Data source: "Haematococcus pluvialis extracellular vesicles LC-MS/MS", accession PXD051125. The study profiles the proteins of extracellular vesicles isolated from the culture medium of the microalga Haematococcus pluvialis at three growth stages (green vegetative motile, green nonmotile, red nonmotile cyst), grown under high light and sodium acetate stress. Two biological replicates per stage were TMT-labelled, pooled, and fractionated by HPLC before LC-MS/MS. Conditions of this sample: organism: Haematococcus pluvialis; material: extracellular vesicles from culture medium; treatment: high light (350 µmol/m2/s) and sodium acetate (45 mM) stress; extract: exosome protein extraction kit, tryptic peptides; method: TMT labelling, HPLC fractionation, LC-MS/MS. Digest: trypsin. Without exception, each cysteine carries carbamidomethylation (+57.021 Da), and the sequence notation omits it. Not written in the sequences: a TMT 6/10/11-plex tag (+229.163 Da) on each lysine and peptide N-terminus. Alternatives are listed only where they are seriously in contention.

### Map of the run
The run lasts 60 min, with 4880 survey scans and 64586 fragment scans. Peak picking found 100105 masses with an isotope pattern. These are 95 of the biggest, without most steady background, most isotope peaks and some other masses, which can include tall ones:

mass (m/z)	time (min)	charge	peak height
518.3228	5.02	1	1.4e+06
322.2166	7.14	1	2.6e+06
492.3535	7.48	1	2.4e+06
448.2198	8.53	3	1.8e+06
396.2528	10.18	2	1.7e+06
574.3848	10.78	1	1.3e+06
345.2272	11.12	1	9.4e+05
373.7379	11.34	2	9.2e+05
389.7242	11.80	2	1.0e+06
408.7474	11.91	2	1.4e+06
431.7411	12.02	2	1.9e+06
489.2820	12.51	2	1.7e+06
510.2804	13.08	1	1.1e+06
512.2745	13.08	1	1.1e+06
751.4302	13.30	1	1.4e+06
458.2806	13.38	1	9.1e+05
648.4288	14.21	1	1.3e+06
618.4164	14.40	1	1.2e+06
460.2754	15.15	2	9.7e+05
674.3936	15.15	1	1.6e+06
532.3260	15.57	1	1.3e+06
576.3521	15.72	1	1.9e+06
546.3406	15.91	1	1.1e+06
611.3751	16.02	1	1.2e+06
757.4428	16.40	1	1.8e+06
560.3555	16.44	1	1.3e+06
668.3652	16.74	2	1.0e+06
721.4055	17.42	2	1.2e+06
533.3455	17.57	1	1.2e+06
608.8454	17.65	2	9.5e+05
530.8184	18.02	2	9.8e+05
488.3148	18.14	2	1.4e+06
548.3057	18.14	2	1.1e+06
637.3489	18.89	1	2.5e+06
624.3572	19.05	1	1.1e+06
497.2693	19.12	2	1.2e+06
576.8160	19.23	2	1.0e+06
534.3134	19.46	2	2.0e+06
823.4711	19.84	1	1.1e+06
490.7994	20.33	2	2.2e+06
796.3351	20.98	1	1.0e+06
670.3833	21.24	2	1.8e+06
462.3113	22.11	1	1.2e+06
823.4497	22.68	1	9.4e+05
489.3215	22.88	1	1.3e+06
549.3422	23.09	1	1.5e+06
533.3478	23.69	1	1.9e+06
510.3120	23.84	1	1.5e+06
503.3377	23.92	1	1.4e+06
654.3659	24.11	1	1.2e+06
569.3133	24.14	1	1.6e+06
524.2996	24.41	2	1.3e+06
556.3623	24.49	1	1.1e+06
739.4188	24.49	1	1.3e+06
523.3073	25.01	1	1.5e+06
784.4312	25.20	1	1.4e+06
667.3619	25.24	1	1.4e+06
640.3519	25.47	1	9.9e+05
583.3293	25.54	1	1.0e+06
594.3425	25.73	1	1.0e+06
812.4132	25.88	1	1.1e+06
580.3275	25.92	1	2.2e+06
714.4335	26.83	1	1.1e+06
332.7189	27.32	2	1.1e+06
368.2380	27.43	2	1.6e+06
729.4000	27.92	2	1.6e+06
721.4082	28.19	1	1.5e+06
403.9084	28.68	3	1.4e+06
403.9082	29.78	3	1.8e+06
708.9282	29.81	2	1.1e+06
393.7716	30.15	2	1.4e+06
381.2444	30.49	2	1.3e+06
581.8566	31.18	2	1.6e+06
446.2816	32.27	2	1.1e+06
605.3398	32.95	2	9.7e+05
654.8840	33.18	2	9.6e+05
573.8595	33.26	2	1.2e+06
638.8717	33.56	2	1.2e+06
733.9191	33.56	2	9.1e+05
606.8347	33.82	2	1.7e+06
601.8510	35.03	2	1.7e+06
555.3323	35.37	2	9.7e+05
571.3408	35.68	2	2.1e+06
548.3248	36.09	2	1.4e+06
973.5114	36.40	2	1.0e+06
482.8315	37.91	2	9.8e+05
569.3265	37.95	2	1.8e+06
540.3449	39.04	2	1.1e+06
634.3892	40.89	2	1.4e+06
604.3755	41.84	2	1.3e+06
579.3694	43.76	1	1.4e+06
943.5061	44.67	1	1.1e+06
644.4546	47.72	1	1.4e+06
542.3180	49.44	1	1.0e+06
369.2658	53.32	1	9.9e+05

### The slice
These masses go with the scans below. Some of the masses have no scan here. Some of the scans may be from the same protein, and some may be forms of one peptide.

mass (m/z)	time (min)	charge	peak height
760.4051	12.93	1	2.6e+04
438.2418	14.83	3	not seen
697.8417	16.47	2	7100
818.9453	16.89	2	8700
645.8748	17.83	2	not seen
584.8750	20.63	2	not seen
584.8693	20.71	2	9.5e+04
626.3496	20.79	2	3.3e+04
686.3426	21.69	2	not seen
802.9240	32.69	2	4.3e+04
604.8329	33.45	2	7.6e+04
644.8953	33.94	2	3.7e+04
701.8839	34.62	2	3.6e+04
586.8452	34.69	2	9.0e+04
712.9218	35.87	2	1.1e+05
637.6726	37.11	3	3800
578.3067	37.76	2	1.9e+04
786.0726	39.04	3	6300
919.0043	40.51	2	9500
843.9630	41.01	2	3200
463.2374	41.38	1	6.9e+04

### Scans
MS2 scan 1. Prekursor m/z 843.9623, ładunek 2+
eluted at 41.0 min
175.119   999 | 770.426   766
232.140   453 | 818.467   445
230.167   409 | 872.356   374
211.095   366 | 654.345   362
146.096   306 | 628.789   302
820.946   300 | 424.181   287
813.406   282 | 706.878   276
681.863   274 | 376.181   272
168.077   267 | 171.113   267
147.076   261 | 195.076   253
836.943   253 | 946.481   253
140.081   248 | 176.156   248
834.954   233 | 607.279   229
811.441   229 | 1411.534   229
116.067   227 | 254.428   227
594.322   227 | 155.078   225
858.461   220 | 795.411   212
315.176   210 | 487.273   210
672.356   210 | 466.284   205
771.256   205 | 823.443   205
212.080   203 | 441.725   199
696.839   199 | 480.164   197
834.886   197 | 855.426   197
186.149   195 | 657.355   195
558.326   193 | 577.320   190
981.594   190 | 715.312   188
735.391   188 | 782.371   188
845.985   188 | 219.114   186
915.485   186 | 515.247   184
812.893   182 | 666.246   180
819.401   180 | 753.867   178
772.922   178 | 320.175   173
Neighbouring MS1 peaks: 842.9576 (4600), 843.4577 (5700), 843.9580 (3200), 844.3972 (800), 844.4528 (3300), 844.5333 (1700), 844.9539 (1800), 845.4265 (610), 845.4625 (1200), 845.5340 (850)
Best hit: TYYLGGPETLSVR selected as M+2
Match probability: 60%
Could also be: -
Source protein: Putative NADH:ubiquinone oxidoreductase 39 kDa subunit (HaLaN_01869, A0A699YAN0, Haematococcus lacustris), if the peptide is right
Interpreted peaks:
m/z 175.119: y1
m/z 858.461: y8
m/z 915.485: y9
m/z 770.426: b4
m/z 558.326: y5-NH3
m/z 466.284: a2

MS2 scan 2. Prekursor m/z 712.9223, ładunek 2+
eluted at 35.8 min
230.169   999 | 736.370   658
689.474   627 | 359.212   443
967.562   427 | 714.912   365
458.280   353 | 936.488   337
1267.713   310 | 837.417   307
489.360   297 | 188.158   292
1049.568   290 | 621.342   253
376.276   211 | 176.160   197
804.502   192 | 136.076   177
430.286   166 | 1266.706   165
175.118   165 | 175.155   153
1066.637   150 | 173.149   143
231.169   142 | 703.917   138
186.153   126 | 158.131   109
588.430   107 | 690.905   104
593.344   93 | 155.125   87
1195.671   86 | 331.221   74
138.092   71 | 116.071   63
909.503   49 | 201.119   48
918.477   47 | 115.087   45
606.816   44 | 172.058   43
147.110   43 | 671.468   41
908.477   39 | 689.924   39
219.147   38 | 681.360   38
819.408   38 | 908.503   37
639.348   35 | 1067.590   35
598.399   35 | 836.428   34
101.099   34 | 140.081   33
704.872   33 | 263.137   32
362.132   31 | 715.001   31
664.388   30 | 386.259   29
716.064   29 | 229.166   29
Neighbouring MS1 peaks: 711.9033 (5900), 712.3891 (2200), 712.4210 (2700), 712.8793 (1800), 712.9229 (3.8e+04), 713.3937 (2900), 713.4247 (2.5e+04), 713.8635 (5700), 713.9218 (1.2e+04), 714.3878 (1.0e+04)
Best hit: EVYDTVIK
Match probability: 99%
Could also be: -
Source protein: Putative NADH:ubiquinone oxidoreductase 39 kDa subunit (HaLaN_01869, A0A699YAN0, Haematococcus lacustris)
Interpreted peaks:
m/z 376.276: y1
m/z 489.360: y2
m/z 588.430: y3
m/z 689.474: y4
m/z 804.502: y5
m/z 967.562: y6
m/z 1066.637: y7
m/z 359.212: b1
m/z 458.280: b2
m/z 621.342: b3
m/z 736.370: b4
m/z 837.417: b5
m/z 936.488: b6
m/z 1049.568: b7
m/z 671.468: y4-H2O
m/z 819.408: b5-H2O
m/z 918.477: b6-H2O
m/z 331.221: a1
m/z 430.286: a2
m/z 593.344: a3
m/z 703.917: prec-H2O^2+
m/z 263.137: internal VY
m/z 136.076: imm Y
m/z 230.169: tag ion

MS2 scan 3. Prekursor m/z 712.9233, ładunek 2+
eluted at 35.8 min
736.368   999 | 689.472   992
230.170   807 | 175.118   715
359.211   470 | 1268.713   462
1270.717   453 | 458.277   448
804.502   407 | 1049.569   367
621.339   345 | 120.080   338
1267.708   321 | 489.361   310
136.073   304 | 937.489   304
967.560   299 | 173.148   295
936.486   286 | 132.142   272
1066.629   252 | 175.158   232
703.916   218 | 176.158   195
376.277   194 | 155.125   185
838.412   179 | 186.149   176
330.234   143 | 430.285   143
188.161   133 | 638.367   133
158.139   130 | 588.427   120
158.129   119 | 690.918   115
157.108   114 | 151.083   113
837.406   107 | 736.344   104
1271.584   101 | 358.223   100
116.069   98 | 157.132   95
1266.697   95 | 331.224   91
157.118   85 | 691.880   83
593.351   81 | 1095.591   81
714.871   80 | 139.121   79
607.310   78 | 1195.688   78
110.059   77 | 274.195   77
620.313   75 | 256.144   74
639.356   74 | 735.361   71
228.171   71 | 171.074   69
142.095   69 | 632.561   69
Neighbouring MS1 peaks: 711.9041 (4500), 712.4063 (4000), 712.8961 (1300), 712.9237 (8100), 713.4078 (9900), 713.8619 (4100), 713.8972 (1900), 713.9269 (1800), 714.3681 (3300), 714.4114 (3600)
Same precursor as scan 2 and at about the same time. The peaks in common include scan 2's b7, y1, y2, y3, y4, y5, y6 and y7.
Best hit: EVYDTVIK
Match probability: 99%
Could also be: -
Source protein: Putative NADH:ubiquinone oxidoreductase 39 kDa subunit (HaLaN_01869, A0A699YAN0, Haematococcus lacustris)
Interpreted peaks:
m/z 376.277: y1
m/z 489.361: y2
m/z 588.427: y3
m/z 689.472: y4
m/z 804.502: y5
m/z 967.560: y6
m/z 1066.629: y7
m/z 359.211: b1
m/z 458.277: b2
m/z 621.339: b3
m/z 736.368: b4
m/z 837.406: b5
m/z 936.486: b6
m/z 1049.569: b7
m/z 430.285: a2
m/z 593.351: a3
m/z 703.916: prec-H2O^2+
m/z 136.073: imm Y
m/z 230.170: tag ion
m/z 937.489: b6 isotope

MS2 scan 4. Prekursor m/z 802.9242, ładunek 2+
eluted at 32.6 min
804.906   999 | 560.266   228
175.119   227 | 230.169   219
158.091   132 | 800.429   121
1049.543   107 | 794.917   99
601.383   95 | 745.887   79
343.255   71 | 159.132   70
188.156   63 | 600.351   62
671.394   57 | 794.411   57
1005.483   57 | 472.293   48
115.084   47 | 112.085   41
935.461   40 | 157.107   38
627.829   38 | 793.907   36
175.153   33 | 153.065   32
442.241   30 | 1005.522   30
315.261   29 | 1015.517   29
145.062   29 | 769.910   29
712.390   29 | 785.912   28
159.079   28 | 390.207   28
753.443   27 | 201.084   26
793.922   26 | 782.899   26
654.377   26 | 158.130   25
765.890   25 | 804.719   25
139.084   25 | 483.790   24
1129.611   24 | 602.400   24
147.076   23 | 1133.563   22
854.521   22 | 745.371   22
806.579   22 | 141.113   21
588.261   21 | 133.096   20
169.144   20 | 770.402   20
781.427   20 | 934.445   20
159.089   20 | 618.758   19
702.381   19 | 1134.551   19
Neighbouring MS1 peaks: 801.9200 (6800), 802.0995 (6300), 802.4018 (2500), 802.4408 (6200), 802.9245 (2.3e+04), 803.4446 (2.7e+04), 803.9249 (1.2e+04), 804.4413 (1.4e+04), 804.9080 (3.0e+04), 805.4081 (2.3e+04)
Best hit: LEQAEQSLSGASR
Match probability: 99%
Could also be: -
Source protein: COP9 signalosome complex subunit 5 (HaLaN_24442, A0A6A0A4T6, Haematococcus lacustris)
Interpreted peaks:
m/z 175.119: y1
m/z 390.207: y4
m/z 934.445: y9
m/z 1005.483: y10
m/z 1133.563: y11
m/z 343.255: b1
m/z 472.293: b2
m/z 600.351: b3
m/z 671.394: b4
m/z 800.429: b5
m/z 1015.517: b7
m/z 157.107: y1-H2O
m/z 158.091: y1-NH3
m/z 654.377: b4-NH3
m/z 315.261: a1
m/z 793.922: prec-H2O^2+
m/z 794.411: prec-NH3^2+
m/z 112.085: imm R-NH3
m/z 230.169: tag ion
m/z 794.917: prec-NH3^2+ isotope

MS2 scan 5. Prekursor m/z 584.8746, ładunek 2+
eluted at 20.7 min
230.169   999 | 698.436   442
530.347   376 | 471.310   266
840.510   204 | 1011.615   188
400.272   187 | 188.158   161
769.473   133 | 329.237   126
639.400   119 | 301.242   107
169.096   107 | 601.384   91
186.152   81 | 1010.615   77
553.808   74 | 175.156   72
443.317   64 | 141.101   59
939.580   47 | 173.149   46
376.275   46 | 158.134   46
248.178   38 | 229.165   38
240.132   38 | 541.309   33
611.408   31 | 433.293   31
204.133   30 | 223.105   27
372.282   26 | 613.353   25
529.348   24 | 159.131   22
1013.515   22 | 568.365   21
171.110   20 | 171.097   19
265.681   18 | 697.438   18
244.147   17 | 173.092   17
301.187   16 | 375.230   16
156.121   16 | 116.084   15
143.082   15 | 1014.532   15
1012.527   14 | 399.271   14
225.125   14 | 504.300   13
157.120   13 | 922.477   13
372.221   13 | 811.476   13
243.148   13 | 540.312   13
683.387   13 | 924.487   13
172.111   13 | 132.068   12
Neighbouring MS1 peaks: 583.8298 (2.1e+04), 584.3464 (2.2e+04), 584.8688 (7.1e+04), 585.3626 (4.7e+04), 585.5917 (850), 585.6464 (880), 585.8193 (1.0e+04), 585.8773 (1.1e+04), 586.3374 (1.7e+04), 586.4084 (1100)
Best hit: VAAPAPGK
Match probability: 99%
Could also be: -
Source protein: Aamy domain-containing protein (HaLaN_06055, A0A699YUP1, Haematococcus lacustris)
Interpreted peaks:
m/z 376.275: y1
m/z 433.293: y2
m/z 530.347: y3
m/z 601.384: y4
m/z 698.436: y5
m/z 769.473: y6
m/z 840.510: y7
m/z 329.237: b1
m/z 400.272: b2
m/z 471.310: b3
m/z 568.365: b4
m/z 639.400: b5
m/z 301.242: a1
m/z 372.282: a2
m/z 443.317: a3
m/z 611.408: a5
m/z 141.101: internal AP-CO
m/z 143.082: internal AA
m/z 169.096: internal AP
m/z 240.132: internal AAP
m/z 230.169: tag ion

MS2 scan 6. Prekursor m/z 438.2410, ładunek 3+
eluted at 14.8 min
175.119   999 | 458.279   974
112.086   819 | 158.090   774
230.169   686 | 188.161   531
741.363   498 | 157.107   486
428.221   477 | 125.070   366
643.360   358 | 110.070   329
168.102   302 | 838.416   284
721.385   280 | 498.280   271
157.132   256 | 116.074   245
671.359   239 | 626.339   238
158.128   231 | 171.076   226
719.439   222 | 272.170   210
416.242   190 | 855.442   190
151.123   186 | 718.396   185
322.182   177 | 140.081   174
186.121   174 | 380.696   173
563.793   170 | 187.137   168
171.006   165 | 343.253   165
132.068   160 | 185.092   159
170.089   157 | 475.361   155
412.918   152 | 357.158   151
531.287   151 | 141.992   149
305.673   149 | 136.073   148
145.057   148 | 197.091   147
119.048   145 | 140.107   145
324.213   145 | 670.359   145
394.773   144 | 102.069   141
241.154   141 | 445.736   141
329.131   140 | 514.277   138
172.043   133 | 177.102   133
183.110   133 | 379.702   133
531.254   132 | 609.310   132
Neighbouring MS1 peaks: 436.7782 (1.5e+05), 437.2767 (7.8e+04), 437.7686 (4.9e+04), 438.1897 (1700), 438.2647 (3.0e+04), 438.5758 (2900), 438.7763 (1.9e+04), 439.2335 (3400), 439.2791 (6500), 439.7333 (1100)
Best hit: LDPDQSRPR
Match probability: 99%
Could also be: -
Source protein: Uncharacterized protein (HaLaN_15677, A0A699ZJ21, Haematococcus lacustris)
Interpreted peaks:
m/z 175.119: y1
m/z 272.170: y2
m/z 643.360: y5
m/z 322.182: y5^2+
m/z 379.702: y6^2+
m/z 855.442: y7
m/z 428.221: y7^2+
m/z 343.253: b1
m/z 458.279: b2
m/z 670.359: b4
m/z 157.107: y1-H2O
m/z 158.090: y1-NH3
m/z 498.280: y4-NH3
m/z 626.339: y5-NH3
m/z 741.363: y6-NH3
m/z 838.416: y7-NH3
m/z 112.086: imm R-NH3
m/z 230.169: tag ion

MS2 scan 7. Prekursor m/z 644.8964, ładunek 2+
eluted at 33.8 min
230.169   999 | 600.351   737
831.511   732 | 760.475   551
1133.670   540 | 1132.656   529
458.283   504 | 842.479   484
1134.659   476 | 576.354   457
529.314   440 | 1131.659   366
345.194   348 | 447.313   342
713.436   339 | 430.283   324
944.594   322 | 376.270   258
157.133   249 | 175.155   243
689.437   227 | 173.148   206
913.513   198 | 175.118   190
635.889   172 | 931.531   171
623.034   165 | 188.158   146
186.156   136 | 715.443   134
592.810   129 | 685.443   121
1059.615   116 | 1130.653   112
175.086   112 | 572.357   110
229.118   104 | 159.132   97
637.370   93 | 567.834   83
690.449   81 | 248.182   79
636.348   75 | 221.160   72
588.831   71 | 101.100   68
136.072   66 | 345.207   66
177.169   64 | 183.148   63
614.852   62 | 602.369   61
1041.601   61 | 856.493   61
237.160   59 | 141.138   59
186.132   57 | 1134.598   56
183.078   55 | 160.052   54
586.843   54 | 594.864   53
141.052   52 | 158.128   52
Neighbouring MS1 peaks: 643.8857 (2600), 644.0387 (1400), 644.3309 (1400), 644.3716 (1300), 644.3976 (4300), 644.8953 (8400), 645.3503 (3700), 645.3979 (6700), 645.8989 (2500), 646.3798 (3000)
Best hit: DIAAIEAK
Match probability: 99%
Could also be: -
Source protein: DEK_C domain-containing protein (HaLaN_24833, A0A6A0A3C4, Haematococcus lacustris)
Interpreted peaks:
m/z 376.270: y1
m/z 447.313: y2
m/z 576.354: y3
m/z 689.437: y4
m/z 760.475: y5
m/z 831.511: y6
m/z 944.594: y7
m/z 345.194: b1
m/z 458.283: b2
m/z 529.314: b3
m/z 600.351: b4
m/z 713.436: b5
m/z 842.479: b6
m/z 913.513: b7
m/z 430.283: a2
m/z 572.357: a4
m/z 685.443: a5
m/z 635.889: prec-H2O^2+
m/z 230.169: tag ion

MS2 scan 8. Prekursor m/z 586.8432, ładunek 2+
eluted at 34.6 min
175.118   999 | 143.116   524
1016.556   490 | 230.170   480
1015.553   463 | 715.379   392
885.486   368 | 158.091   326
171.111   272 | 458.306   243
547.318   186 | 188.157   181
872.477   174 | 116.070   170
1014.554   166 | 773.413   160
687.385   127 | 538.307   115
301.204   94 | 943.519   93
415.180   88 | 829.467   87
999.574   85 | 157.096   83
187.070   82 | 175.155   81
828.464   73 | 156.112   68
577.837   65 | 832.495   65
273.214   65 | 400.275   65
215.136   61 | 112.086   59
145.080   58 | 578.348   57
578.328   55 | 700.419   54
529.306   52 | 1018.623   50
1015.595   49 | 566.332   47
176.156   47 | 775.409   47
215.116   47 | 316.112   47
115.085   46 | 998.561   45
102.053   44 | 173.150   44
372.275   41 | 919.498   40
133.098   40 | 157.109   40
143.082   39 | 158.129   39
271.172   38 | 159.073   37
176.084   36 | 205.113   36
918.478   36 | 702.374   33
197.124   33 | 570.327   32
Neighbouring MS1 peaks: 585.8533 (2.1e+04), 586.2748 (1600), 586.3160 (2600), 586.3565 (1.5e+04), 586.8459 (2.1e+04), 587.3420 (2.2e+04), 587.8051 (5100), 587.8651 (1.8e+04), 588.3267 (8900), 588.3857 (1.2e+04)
Best hit: AVADELGIR
Match probability: 99%
Could also be: -
Source protein: Aldo_ket_red domain-containing protein (HaLaN_00578, A0A699YJB6, Haematococcus lacustris)
Interpreted peaks:
m/z 175.118: y1
m/z 458.306: y4
m/z 702.374: y6
m/z 773.413: y7
m/z 872.477: y8
m/z 301.204: b1
m/z 400.275: b2
m/z 715.379: b5
m/z 828.464: b6
m/z 885.486: b7
m/z 998.561: b8
m/z 157.109: y1-H2O
m/z 158.091: y1-NH3
m/z 271.172: y2-NH3
m/z 570.327: y5-NH3
m/z 273.214: a1
m/z 372.275: a2
m/z 687.385: a5
m/z 577.837: prec-H2O^2+
m/z 578.328: prec-NH3^2+
m/z 316.112: internal ADE
m/z 415.180: internal VADE
m/z 102.053: imm E
m/z 112.086: imm R-NH3
m/z 230.170: tag ion

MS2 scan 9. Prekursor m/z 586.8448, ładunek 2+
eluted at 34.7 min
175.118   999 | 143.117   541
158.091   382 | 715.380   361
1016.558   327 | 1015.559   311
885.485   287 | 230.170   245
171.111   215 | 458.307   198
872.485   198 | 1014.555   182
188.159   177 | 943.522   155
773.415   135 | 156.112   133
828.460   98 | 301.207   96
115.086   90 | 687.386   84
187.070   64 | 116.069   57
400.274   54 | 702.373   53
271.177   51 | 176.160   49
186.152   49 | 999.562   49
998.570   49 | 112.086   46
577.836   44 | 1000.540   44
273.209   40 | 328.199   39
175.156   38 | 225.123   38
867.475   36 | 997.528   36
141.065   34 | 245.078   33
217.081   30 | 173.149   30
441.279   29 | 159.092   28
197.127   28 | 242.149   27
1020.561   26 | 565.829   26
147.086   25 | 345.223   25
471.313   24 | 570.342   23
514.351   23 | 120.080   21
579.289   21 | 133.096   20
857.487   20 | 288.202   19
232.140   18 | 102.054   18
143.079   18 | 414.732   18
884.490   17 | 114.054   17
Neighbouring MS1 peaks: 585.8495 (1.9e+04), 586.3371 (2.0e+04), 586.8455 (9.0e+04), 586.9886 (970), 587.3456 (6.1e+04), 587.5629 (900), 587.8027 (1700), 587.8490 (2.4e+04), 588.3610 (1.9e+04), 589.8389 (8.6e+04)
Same precursor as scan 8 and at about the same time. Recurring here: that scan's b6, b7, b8, y1, y4, y6, y7 and y8.
Best hit: AVADELGIR
Match probability: 99%
Could also be: -
Source protein: Aldo_ket_red domain-containing protein (HaLaN_00578, A0A699YJB6, Haematococcus lacustris)
Interpreted peaks:
m/z 175.118: y1
m/z 288.202: y2
m/z 345.223: y3
m/z 458.307: y4
m/z 702.373: y6
m/z 773.415: y7
m/z 872.485: y8
m/z 301.207: b1
m/z 400.274: b2
m/z 471.313: b3
m/z 715.380: b5
m/z 828.460: b6
m/z 885.485: b7
m/z 998.570: b8
m/z 158.091: y1-NH3
m/z 271.177: y2-NH3
m/z 328.199: y3-NH3
m/z 441.279: y4-NH3
m/z 867.475: b7-H2O
m/z 273.209: a1
m/z 687.386: a5
m/z 857.487: a7
m/z 577.836: prec-H2O^2+
m/z 143.117: internal VA-CO
m/z 171.111: internal VA
m/z 187.070: internal AD
m/z 217.081: internal DE-CO
m/z 245.078: internal DE
m/z 102.054: imm E
m/z 112.086: imm R-NH3
m/z 230.170: tag ion
m/z 159.092: y1-NH3 isotope

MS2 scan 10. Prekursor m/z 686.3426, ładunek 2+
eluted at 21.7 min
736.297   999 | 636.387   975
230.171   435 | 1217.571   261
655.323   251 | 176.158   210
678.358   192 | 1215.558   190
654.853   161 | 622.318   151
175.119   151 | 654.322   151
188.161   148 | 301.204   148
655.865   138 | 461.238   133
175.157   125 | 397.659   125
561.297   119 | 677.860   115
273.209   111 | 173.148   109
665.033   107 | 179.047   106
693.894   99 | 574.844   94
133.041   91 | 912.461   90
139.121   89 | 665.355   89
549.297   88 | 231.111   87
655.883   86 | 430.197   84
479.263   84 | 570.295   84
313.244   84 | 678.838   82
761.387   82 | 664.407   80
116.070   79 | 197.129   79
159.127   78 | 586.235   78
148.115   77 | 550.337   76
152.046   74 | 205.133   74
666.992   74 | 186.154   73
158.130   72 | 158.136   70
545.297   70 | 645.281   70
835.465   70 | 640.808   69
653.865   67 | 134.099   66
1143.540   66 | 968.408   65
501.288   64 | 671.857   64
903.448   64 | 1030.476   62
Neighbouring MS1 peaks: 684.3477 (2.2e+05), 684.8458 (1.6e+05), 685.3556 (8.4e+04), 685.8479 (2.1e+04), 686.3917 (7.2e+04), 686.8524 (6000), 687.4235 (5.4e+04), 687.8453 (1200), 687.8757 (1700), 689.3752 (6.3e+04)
Best hit: unassigned

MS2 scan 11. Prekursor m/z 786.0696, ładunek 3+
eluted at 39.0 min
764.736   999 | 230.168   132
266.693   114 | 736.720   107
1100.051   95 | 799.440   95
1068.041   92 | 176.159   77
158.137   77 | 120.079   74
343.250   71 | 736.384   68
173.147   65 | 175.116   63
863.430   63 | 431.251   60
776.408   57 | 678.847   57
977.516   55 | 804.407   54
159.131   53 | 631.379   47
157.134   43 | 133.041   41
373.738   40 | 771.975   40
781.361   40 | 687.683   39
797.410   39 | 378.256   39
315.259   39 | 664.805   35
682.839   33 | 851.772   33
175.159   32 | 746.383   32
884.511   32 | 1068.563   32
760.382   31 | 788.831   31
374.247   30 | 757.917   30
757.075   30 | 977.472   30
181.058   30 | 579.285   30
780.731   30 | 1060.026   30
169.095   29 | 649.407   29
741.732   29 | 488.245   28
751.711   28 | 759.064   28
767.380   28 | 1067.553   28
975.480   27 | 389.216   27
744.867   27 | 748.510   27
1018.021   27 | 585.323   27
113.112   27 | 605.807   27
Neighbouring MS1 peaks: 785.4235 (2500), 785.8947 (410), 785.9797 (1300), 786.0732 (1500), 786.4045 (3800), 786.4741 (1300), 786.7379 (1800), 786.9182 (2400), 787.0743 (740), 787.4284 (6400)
Best hit: IGVCM[+15.9949]GIFQEDDVDKR
Match probability: 90%
Could also be: -
Source protein: Ribulose bisphosphate carboxylase/oxygenase activase, chloroplastic (HaLaN_03167, A0A699YMV4, Haematococcus lacustris)
Interpreted peaks:
m/z 175.116: y1
m/z 266.693: y2^2+
m/z 373.738: y4^2+
m/z 431.251: y5^2+
m/z 343.250: b1
m/z 863.430: b6
m/z 767.380: y11-NH3^2+
m/z 315.259: a1
m/z 764.736: prec-CH4SO^3+
m/z 120.079: imm F
m/z 133.041: imm C(cam)
m/z 230.168: tag ion

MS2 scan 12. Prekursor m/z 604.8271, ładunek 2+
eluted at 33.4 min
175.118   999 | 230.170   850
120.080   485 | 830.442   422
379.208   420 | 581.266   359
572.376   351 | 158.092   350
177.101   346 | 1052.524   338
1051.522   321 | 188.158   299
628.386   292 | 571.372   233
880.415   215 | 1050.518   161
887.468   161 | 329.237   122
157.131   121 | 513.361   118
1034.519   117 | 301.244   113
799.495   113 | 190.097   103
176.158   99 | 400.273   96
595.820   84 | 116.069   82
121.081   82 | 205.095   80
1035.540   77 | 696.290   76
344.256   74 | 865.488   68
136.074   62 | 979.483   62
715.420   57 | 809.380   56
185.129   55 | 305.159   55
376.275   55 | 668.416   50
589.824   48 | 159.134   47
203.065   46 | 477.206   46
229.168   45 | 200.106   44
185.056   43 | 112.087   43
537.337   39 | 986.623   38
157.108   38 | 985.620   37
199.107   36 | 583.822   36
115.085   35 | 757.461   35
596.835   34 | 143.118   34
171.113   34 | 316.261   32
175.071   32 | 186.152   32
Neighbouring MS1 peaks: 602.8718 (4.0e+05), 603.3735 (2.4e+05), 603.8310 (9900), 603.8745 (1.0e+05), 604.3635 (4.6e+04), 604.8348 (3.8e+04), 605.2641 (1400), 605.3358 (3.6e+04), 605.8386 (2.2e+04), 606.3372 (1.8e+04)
Best hit: VALDSDGFR
Match probability: 99%
Could also be: -
Source protein: Aamy domain-containing protein (HaLaN_06055, A0A699YUP1, Haematococcus lacustris)
Interpreted peaks:
m/z 175.118: y1
m/z 379.208: y3
m/z 581.266: y5
m/z 696.290: y6
m/z 809.380: y7
m/z 880.415: y8
m/z 329.237: b1
m/z 400.273: b2
m/z 513.361: b3
m/z 628.386: b4
m/z 715.420: b5
m/z 830.442: b6
m/z 887.468: b7
m/z 1034.519: b8
m/z 157.108: y1-H2O
m/z 158.092: y1-NH3
m/z 305.159: y2-NH3
m/z 477.206: y4-NH3
m/z 301.244: a1
m/z 595.820: prec-H2O^2+
m/z 157.131: internal AL-CO
m/z 175.071: internal DS-CO
m/z 177.101: internal GF-CO
m/z 185.056: internal DS-H2O
m/z 185.129: internal AL
m/z 203.065: internal DS
m/z 205.095: internal GF
m/z 112.087: imm R-NH3
m/z 120.080: imm F
m/z 230.170: tag ion

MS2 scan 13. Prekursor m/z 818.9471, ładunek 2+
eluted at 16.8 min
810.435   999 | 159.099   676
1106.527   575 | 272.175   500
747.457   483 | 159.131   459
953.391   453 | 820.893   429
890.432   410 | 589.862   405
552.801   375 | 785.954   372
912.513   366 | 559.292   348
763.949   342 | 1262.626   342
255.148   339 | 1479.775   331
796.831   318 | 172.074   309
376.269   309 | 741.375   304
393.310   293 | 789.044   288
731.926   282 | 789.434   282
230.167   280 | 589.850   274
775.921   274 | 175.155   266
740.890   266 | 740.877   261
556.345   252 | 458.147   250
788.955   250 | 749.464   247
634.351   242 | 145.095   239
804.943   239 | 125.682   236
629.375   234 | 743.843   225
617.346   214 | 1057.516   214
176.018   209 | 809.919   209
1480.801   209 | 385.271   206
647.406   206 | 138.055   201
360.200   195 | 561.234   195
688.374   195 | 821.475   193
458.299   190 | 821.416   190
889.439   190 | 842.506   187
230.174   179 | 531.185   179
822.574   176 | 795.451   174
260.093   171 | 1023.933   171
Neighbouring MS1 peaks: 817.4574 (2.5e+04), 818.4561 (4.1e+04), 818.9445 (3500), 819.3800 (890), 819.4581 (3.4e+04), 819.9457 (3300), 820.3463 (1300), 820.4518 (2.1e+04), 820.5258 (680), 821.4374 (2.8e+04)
Best hit: GASTAASDTNGVK
Match probability: 90%
Could also be: -
Source protein: Uncharacterized protein (HaLaN_06554, A0A699YLW8, Haematococcus lacustris)
Interpreted peaks:
m/z 376.269: y1
m/z 747.457: y5
m/z 617.346: b5
m/z 688.374: b6
m/z 890.432: b8
m/z 629.375: y4-NH3
m/z 1262.626: y11-NH3
m/z 810.435: prec-NH3^2+
m/z 230.167: tag ion

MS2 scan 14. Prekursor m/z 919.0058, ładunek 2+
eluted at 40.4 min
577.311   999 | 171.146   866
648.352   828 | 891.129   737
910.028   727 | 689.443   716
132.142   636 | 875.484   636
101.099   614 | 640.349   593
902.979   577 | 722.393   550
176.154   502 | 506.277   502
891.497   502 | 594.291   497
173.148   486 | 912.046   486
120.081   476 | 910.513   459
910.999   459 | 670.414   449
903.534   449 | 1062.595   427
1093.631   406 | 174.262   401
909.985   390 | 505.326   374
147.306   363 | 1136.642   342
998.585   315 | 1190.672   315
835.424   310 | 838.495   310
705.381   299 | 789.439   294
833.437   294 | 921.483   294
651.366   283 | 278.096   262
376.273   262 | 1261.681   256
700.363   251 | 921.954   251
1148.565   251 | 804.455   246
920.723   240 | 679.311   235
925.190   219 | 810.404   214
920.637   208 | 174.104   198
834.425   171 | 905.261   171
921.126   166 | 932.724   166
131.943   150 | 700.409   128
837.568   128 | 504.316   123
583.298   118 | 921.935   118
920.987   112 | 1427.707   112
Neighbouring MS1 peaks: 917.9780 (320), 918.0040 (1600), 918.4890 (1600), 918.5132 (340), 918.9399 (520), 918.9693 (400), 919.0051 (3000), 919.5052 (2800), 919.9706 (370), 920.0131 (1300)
Best hit: EFAAGQISDIAEK
Match probability: 99%
Could also be: -
Source protein: COP9 signalosome complex subunit 5 (HaLaN_24442, A0A6A0A4T6, Haematococcus lacustris)
Interpreted peaks:
m/z 376.273: y1
m/z 505.326: y2
m/z 689.443: y4
m/z 804.455: y5
m/z 891.497: y6
m/z 506.277: b2
m/z 577.311: b3
m/z 648.352: b4
m/z 705.381: b5
m/z 833.437: b6
m/z 1148.565: b9
m/z 1261.681: b10
m/z 910.513: prec-NH3^2+
m/z 120.081: imm F

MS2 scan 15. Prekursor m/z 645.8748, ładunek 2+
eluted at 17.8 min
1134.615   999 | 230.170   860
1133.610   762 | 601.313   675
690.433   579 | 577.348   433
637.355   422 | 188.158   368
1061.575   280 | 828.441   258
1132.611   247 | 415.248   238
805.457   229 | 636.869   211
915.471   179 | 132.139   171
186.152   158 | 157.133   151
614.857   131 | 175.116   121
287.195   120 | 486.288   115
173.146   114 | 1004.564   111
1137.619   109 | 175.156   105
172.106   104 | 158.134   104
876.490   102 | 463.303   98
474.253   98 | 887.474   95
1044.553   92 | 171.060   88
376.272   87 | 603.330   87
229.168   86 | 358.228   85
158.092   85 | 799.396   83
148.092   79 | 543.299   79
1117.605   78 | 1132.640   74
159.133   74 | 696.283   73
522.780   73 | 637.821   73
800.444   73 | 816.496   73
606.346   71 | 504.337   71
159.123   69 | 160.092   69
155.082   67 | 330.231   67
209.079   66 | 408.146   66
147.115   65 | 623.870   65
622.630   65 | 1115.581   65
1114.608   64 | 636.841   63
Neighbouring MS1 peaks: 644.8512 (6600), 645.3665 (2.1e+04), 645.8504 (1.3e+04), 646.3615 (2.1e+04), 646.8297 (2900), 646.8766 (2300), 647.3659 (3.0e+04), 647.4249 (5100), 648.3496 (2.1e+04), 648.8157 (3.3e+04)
Best hit: GQADLNSK
Match probability: 99%
Could also be: -
Source protein: Dynamin-type G domain-containing protein (HaLaN_00572, A0A699YGD6, Haematococcus lacustris)
Interpreted peaks:
m/z 376.272: y1
m/z 463.303: y2
m/z 577.348: y3
m/z 690.433: y4
m/z 805.457: y5
m/z 876.490: y6
m/z 1004.564: y7
m/z 287.195: b1
m/z 415.248: b2
m/z 486.288: b3
m/z 601.313: b4
m/z 828.441: b6
m/z 915.471: b7
m/z 800.444: a6
m/z 887.474: a7
m/z 636.869: prec-H2O^2+
m/z 637.355: prec-NH3^2+
m/z 230.170: tag ion

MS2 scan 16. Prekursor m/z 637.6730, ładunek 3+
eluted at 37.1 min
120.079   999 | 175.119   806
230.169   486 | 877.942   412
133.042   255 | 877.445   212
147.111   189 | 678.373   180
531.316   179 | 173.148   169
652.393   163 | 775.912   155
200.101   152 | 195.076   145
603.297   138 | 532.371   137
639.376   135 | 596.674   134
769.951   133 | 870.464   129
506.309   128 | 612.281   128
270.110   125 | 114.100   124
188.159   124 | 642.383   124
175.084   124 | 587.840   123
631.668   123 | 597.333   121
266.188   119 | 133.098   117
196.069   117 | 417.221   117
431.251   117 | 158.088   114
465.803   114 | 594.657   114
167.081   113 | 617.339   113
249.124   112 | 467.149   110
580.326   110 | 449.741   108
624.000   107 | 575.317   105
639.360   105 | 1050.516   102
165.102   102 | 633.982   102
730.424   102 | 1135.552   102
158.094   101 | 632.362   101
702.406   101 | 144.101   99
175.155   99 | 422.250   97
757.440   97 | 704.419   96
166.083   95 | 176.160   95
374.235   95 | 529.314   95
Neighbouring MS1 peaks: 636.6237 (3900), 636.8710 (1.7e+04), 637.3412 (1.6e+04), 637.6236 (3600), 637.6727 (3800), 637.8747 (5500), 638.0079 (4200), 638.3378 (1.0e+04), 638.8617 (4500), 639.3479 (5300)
Best hit: MGIFQEDDVDKR
Match probability: 98%
Could also be: -
Source protein: Ribulose bisphosphate carboxylase/oxygenase activase, chloroplastic (HaLaN_03167, A0A699YMV4, Haematococcus lacustris)
Interpreted peaks:
m/z 175.119: y1
m/z 532.371: y2
m/z 431.251: y5^2+
m/z 775.912: y11^2+
m/z 531.316: b3
m/z 678.373: b4
m/z 1050.516: b7
m/z 158.094: y1-NH3
m/z 422.250: y5-H2O^2+
m/z 631.668: prec-H2O^3+
m/z 120.079: imm F
m/z 230.169: tag ion

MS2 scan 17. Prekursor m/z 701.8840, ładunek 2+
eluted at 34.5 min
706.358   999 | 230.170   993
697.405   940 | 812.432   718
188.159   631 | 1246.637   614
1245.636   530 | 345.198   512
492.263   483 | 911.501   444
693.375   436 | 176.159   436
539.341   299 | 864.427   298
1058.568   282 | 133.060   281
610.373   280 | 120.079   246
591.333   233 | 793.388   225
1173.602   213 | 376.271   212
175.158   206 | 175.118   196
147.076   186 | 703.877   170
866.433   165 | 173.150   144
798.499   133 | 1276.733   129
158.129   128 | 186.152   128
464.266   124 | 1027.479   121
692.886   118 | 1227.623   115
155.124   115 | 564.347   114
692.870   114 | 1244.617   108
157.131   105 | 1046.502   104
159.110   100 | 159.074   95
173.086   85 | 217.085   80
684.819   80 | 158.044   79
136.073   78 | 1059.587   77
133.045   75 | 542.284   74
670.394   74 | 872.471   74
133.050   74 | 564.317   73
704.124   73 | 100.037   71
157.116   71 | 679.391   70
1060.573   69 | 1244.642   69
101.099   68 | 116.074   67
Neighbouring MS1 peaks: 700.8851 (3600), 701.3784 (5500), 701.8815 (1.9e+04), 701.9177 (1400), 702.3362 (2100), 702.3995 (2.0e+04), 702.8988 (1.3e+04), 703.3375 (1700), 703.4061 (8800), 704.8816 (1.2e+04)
Best hit: DFVDSAYK
Match probability: 99%
Could also be: -
Source protein: ATP-dependent zinc metalloprotease FTSH 10, mitochondrial (HaLaN_04748, A0A699YRZ9, Haematococcus lacustris)
Interpreted peaks:
m/z 376.271: y1
m/z 539.341: y2
m/z 610.373: y3
m/z 697.405: y4
m/z 812.432: y5
m/z 911.501: y6
m/z 1058.568: y7
m/z 345.198: b1
m/z 492.263: b2
m/z 591.333: b3
m/z 706.358: b4
m/z 793.388: b5
m/z 864.427: b6
m/z 679.391: y4-H2O
m/z 464.266: a2
m/z 693.375: prec-NH3^2+
m/z 159.074: internal SA
m/z 120.079: imm F
m/z 136.073: imm Y
m/z 230.170: tag ion

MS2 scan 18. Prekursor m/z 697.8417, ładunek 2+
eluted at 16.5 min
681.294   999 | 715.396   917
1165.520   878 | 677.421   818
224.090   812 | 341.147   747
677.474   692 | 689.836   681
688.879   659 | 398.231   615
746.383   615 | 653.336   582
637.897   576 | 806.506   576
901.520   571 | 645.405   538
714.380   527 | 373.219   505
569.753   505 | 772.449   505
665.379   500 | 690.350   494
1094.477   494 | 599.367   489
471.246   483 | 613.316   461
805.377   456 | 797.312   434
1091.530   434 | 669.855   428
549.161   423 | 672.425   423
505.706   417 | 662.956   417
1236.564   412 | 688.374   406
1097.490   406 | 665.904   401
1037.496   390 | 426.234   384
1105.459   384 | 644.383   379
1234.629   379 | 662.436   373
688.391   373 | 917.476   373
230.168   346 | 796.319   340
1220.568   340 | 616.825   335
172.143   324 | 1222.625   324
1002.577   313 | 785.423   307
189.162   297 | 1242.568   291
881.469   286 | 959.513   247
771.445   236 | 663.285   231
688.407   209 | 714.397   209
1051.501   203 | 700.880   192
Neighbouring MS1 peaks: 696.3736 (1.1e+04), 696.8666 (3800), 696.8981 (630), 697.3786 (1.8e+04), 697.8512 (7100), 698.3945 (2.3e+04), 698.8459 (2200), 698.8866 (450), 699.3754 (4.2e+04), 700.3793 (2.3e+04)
Best hit: none found

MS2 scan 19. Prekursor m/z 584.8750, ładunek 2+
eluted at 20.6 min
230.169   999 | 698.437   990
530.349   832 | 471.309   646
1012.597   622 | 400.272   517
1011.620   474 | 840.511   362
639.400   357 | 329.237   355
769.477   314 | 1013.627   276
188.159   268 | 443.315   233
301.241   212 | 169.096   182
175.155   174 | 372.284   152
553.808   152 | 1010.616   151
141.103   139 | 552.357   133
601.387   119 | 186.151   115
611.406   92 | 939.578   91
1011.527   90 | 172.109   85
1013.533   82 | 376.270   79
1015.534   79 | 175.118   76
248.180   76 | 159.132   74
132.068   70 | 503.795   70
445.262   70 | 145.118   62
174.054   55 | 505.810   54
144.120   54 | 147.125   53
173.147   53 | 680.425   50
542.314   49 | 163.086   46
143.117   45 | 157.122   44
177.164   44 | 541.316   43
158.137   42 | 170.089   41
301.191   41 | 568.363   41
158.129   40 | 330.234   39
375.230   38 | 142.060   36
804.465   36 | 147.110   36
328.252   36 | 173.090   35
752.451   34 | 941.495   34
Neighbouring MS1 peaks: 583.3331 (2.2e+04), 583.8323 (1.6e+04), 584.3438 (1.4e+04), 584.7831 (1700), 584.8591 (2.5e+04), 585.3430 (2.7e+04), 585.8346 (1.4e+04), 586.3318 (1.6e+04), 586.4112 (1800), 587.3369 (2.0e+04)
Same precursor as scan 5 and at about the same time. Shared peaks include that scan's b4, b5, y1, y3, y4, y5, y6 and y7.
Best hit: VAAPAPGK
Match probability: 99%
Could also be: -
Source protein: Aamy domain-containing protein (HaLaN_06055, A0A699YUP1, Haematococcus lacustris)
Interpreted peaks:
m/z 376.270: y1
m/z 530.349: y3
m/z 601.387: y4
m/z 301.191: y4^2+
m/z 698.437: y5
m/z 769.477: y6
m/z 840.511: y7
m/z 329.237: b1
m/z 400.272: b2
m/z 471.309: b3
m/z 568.363: b4
m/z 639.400: b5
m/z 752.451: y6-NH3
m/z 301.241: a1
m/z 372.284: a2
m/z 443.315: a3
m/z 611.406: a5
m/z 141.103: internal AP-CO
m/z 169.096: internal AP
m/z 230.169: tag ion

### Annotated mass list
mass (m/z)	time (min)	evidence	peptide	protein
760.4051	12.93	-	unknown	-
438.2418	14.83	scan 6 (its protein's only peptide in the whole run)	LDPDQSRPR	Uncharacterized protein (A0A699ZJ21) (rests on one peptide)
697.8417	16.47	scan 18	unknown	-
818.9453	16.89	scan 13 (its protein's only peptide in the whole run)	GASTAASDTNGVK	Uncharacterized protein (A0A699YLW8) (rests on one peptide)
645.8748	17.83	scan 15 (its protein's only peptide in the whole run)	GQADLNSK	Dynamin-type G domain-containing protein (A0A699YGD6) (rests on one peptide)
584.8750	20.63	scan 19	VAAPAPGK	Aamy domain-containing protein (A0A699YUP1)
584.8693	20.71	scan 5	VAAPAPGK	Aamy domain-containing protein (A0A699YUP1)
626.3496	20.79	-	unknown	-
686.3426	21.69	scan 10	unknown	-
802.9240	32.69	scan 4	LEQAEQSLSGASR	COP9 signalosome complex subunit 5 (A0A6A0A4T6)
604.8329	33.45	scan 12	VALDSDGFR	Aamy domain-containing protein (A0A699YUP1)
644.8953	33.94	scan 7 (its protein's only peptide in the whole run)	DIAAIEAK	DEK_C domain-containing protein (A0A6A0A3C4) (rests on one peptide)
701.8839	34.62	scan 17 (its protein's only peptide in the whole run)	DFVDSAYK	ATP-dependent zinc metalloprotease FTSH 10, mitochondrial (A0A699YRZ9) (rests on one peptide)
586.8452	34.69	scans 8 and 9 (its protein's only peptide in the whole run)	AVADELGIR	Aldo_ket_red domain-containing protein (A0A699YJB6) (rests on one peptide)
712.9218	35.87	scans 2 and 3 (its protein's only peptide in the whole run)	EVYDTVIK	Putative NADH:ubiquinone oxidoreductase 39 kDa subunit (A0A699YAN0) (rests on one peptide)
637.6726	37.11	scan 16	MGIFQEDDVDKR	Ribulose bisphosphate carboxylase/oxygenase activase, chloroplastic (A0A699YMV4)
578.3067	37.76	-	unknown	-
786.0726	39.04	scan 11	IGVCM[+15.9949]GIFQEDDVDKR	Ribulose bisphosphate carboxylase/oxygenase activase, chloroplastic (A0A699YMV4)
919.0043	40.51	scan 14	EFAAGQISDIAEK	COP9 signalosome complex subunit 5 (A0A6A0A4T6)
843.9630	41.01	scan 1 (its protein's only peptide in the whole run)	TYYLGGPETLSVR selected as M+2 (uncertain)	Putative NADH:ubiquinone oxidoreductase 39 kDa subunit (A0A699YAN0), if the peptide is right (rests on one peptide)
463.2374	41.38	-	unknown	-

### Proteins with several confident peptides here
- Scans 4 and 14: 2 peptides of COP9 signalosome complex subunit 5 (HaLaN_24442, A0A6A0A4T6, Haematococcus lacustris). These scans cover residues 135-160 of its 168 residues.
- Scans 5, 12 and 19: 2 peptides of Aamy domain-containing protein (HaLaN_06055, A0A699YUP1, Haematococcus lacustris). These scans cover residues 531-538 and 541-549 of its 787 residues.
- Scans 11 and 16: 2 peptides of Ribulose bisphosphate carboxylase/oxygenase activase, chloroplastic (HaLaN_03167, A0A699YMV4, Haematococcus lacustris). These scans cover residues 295-310 of its 310 residues.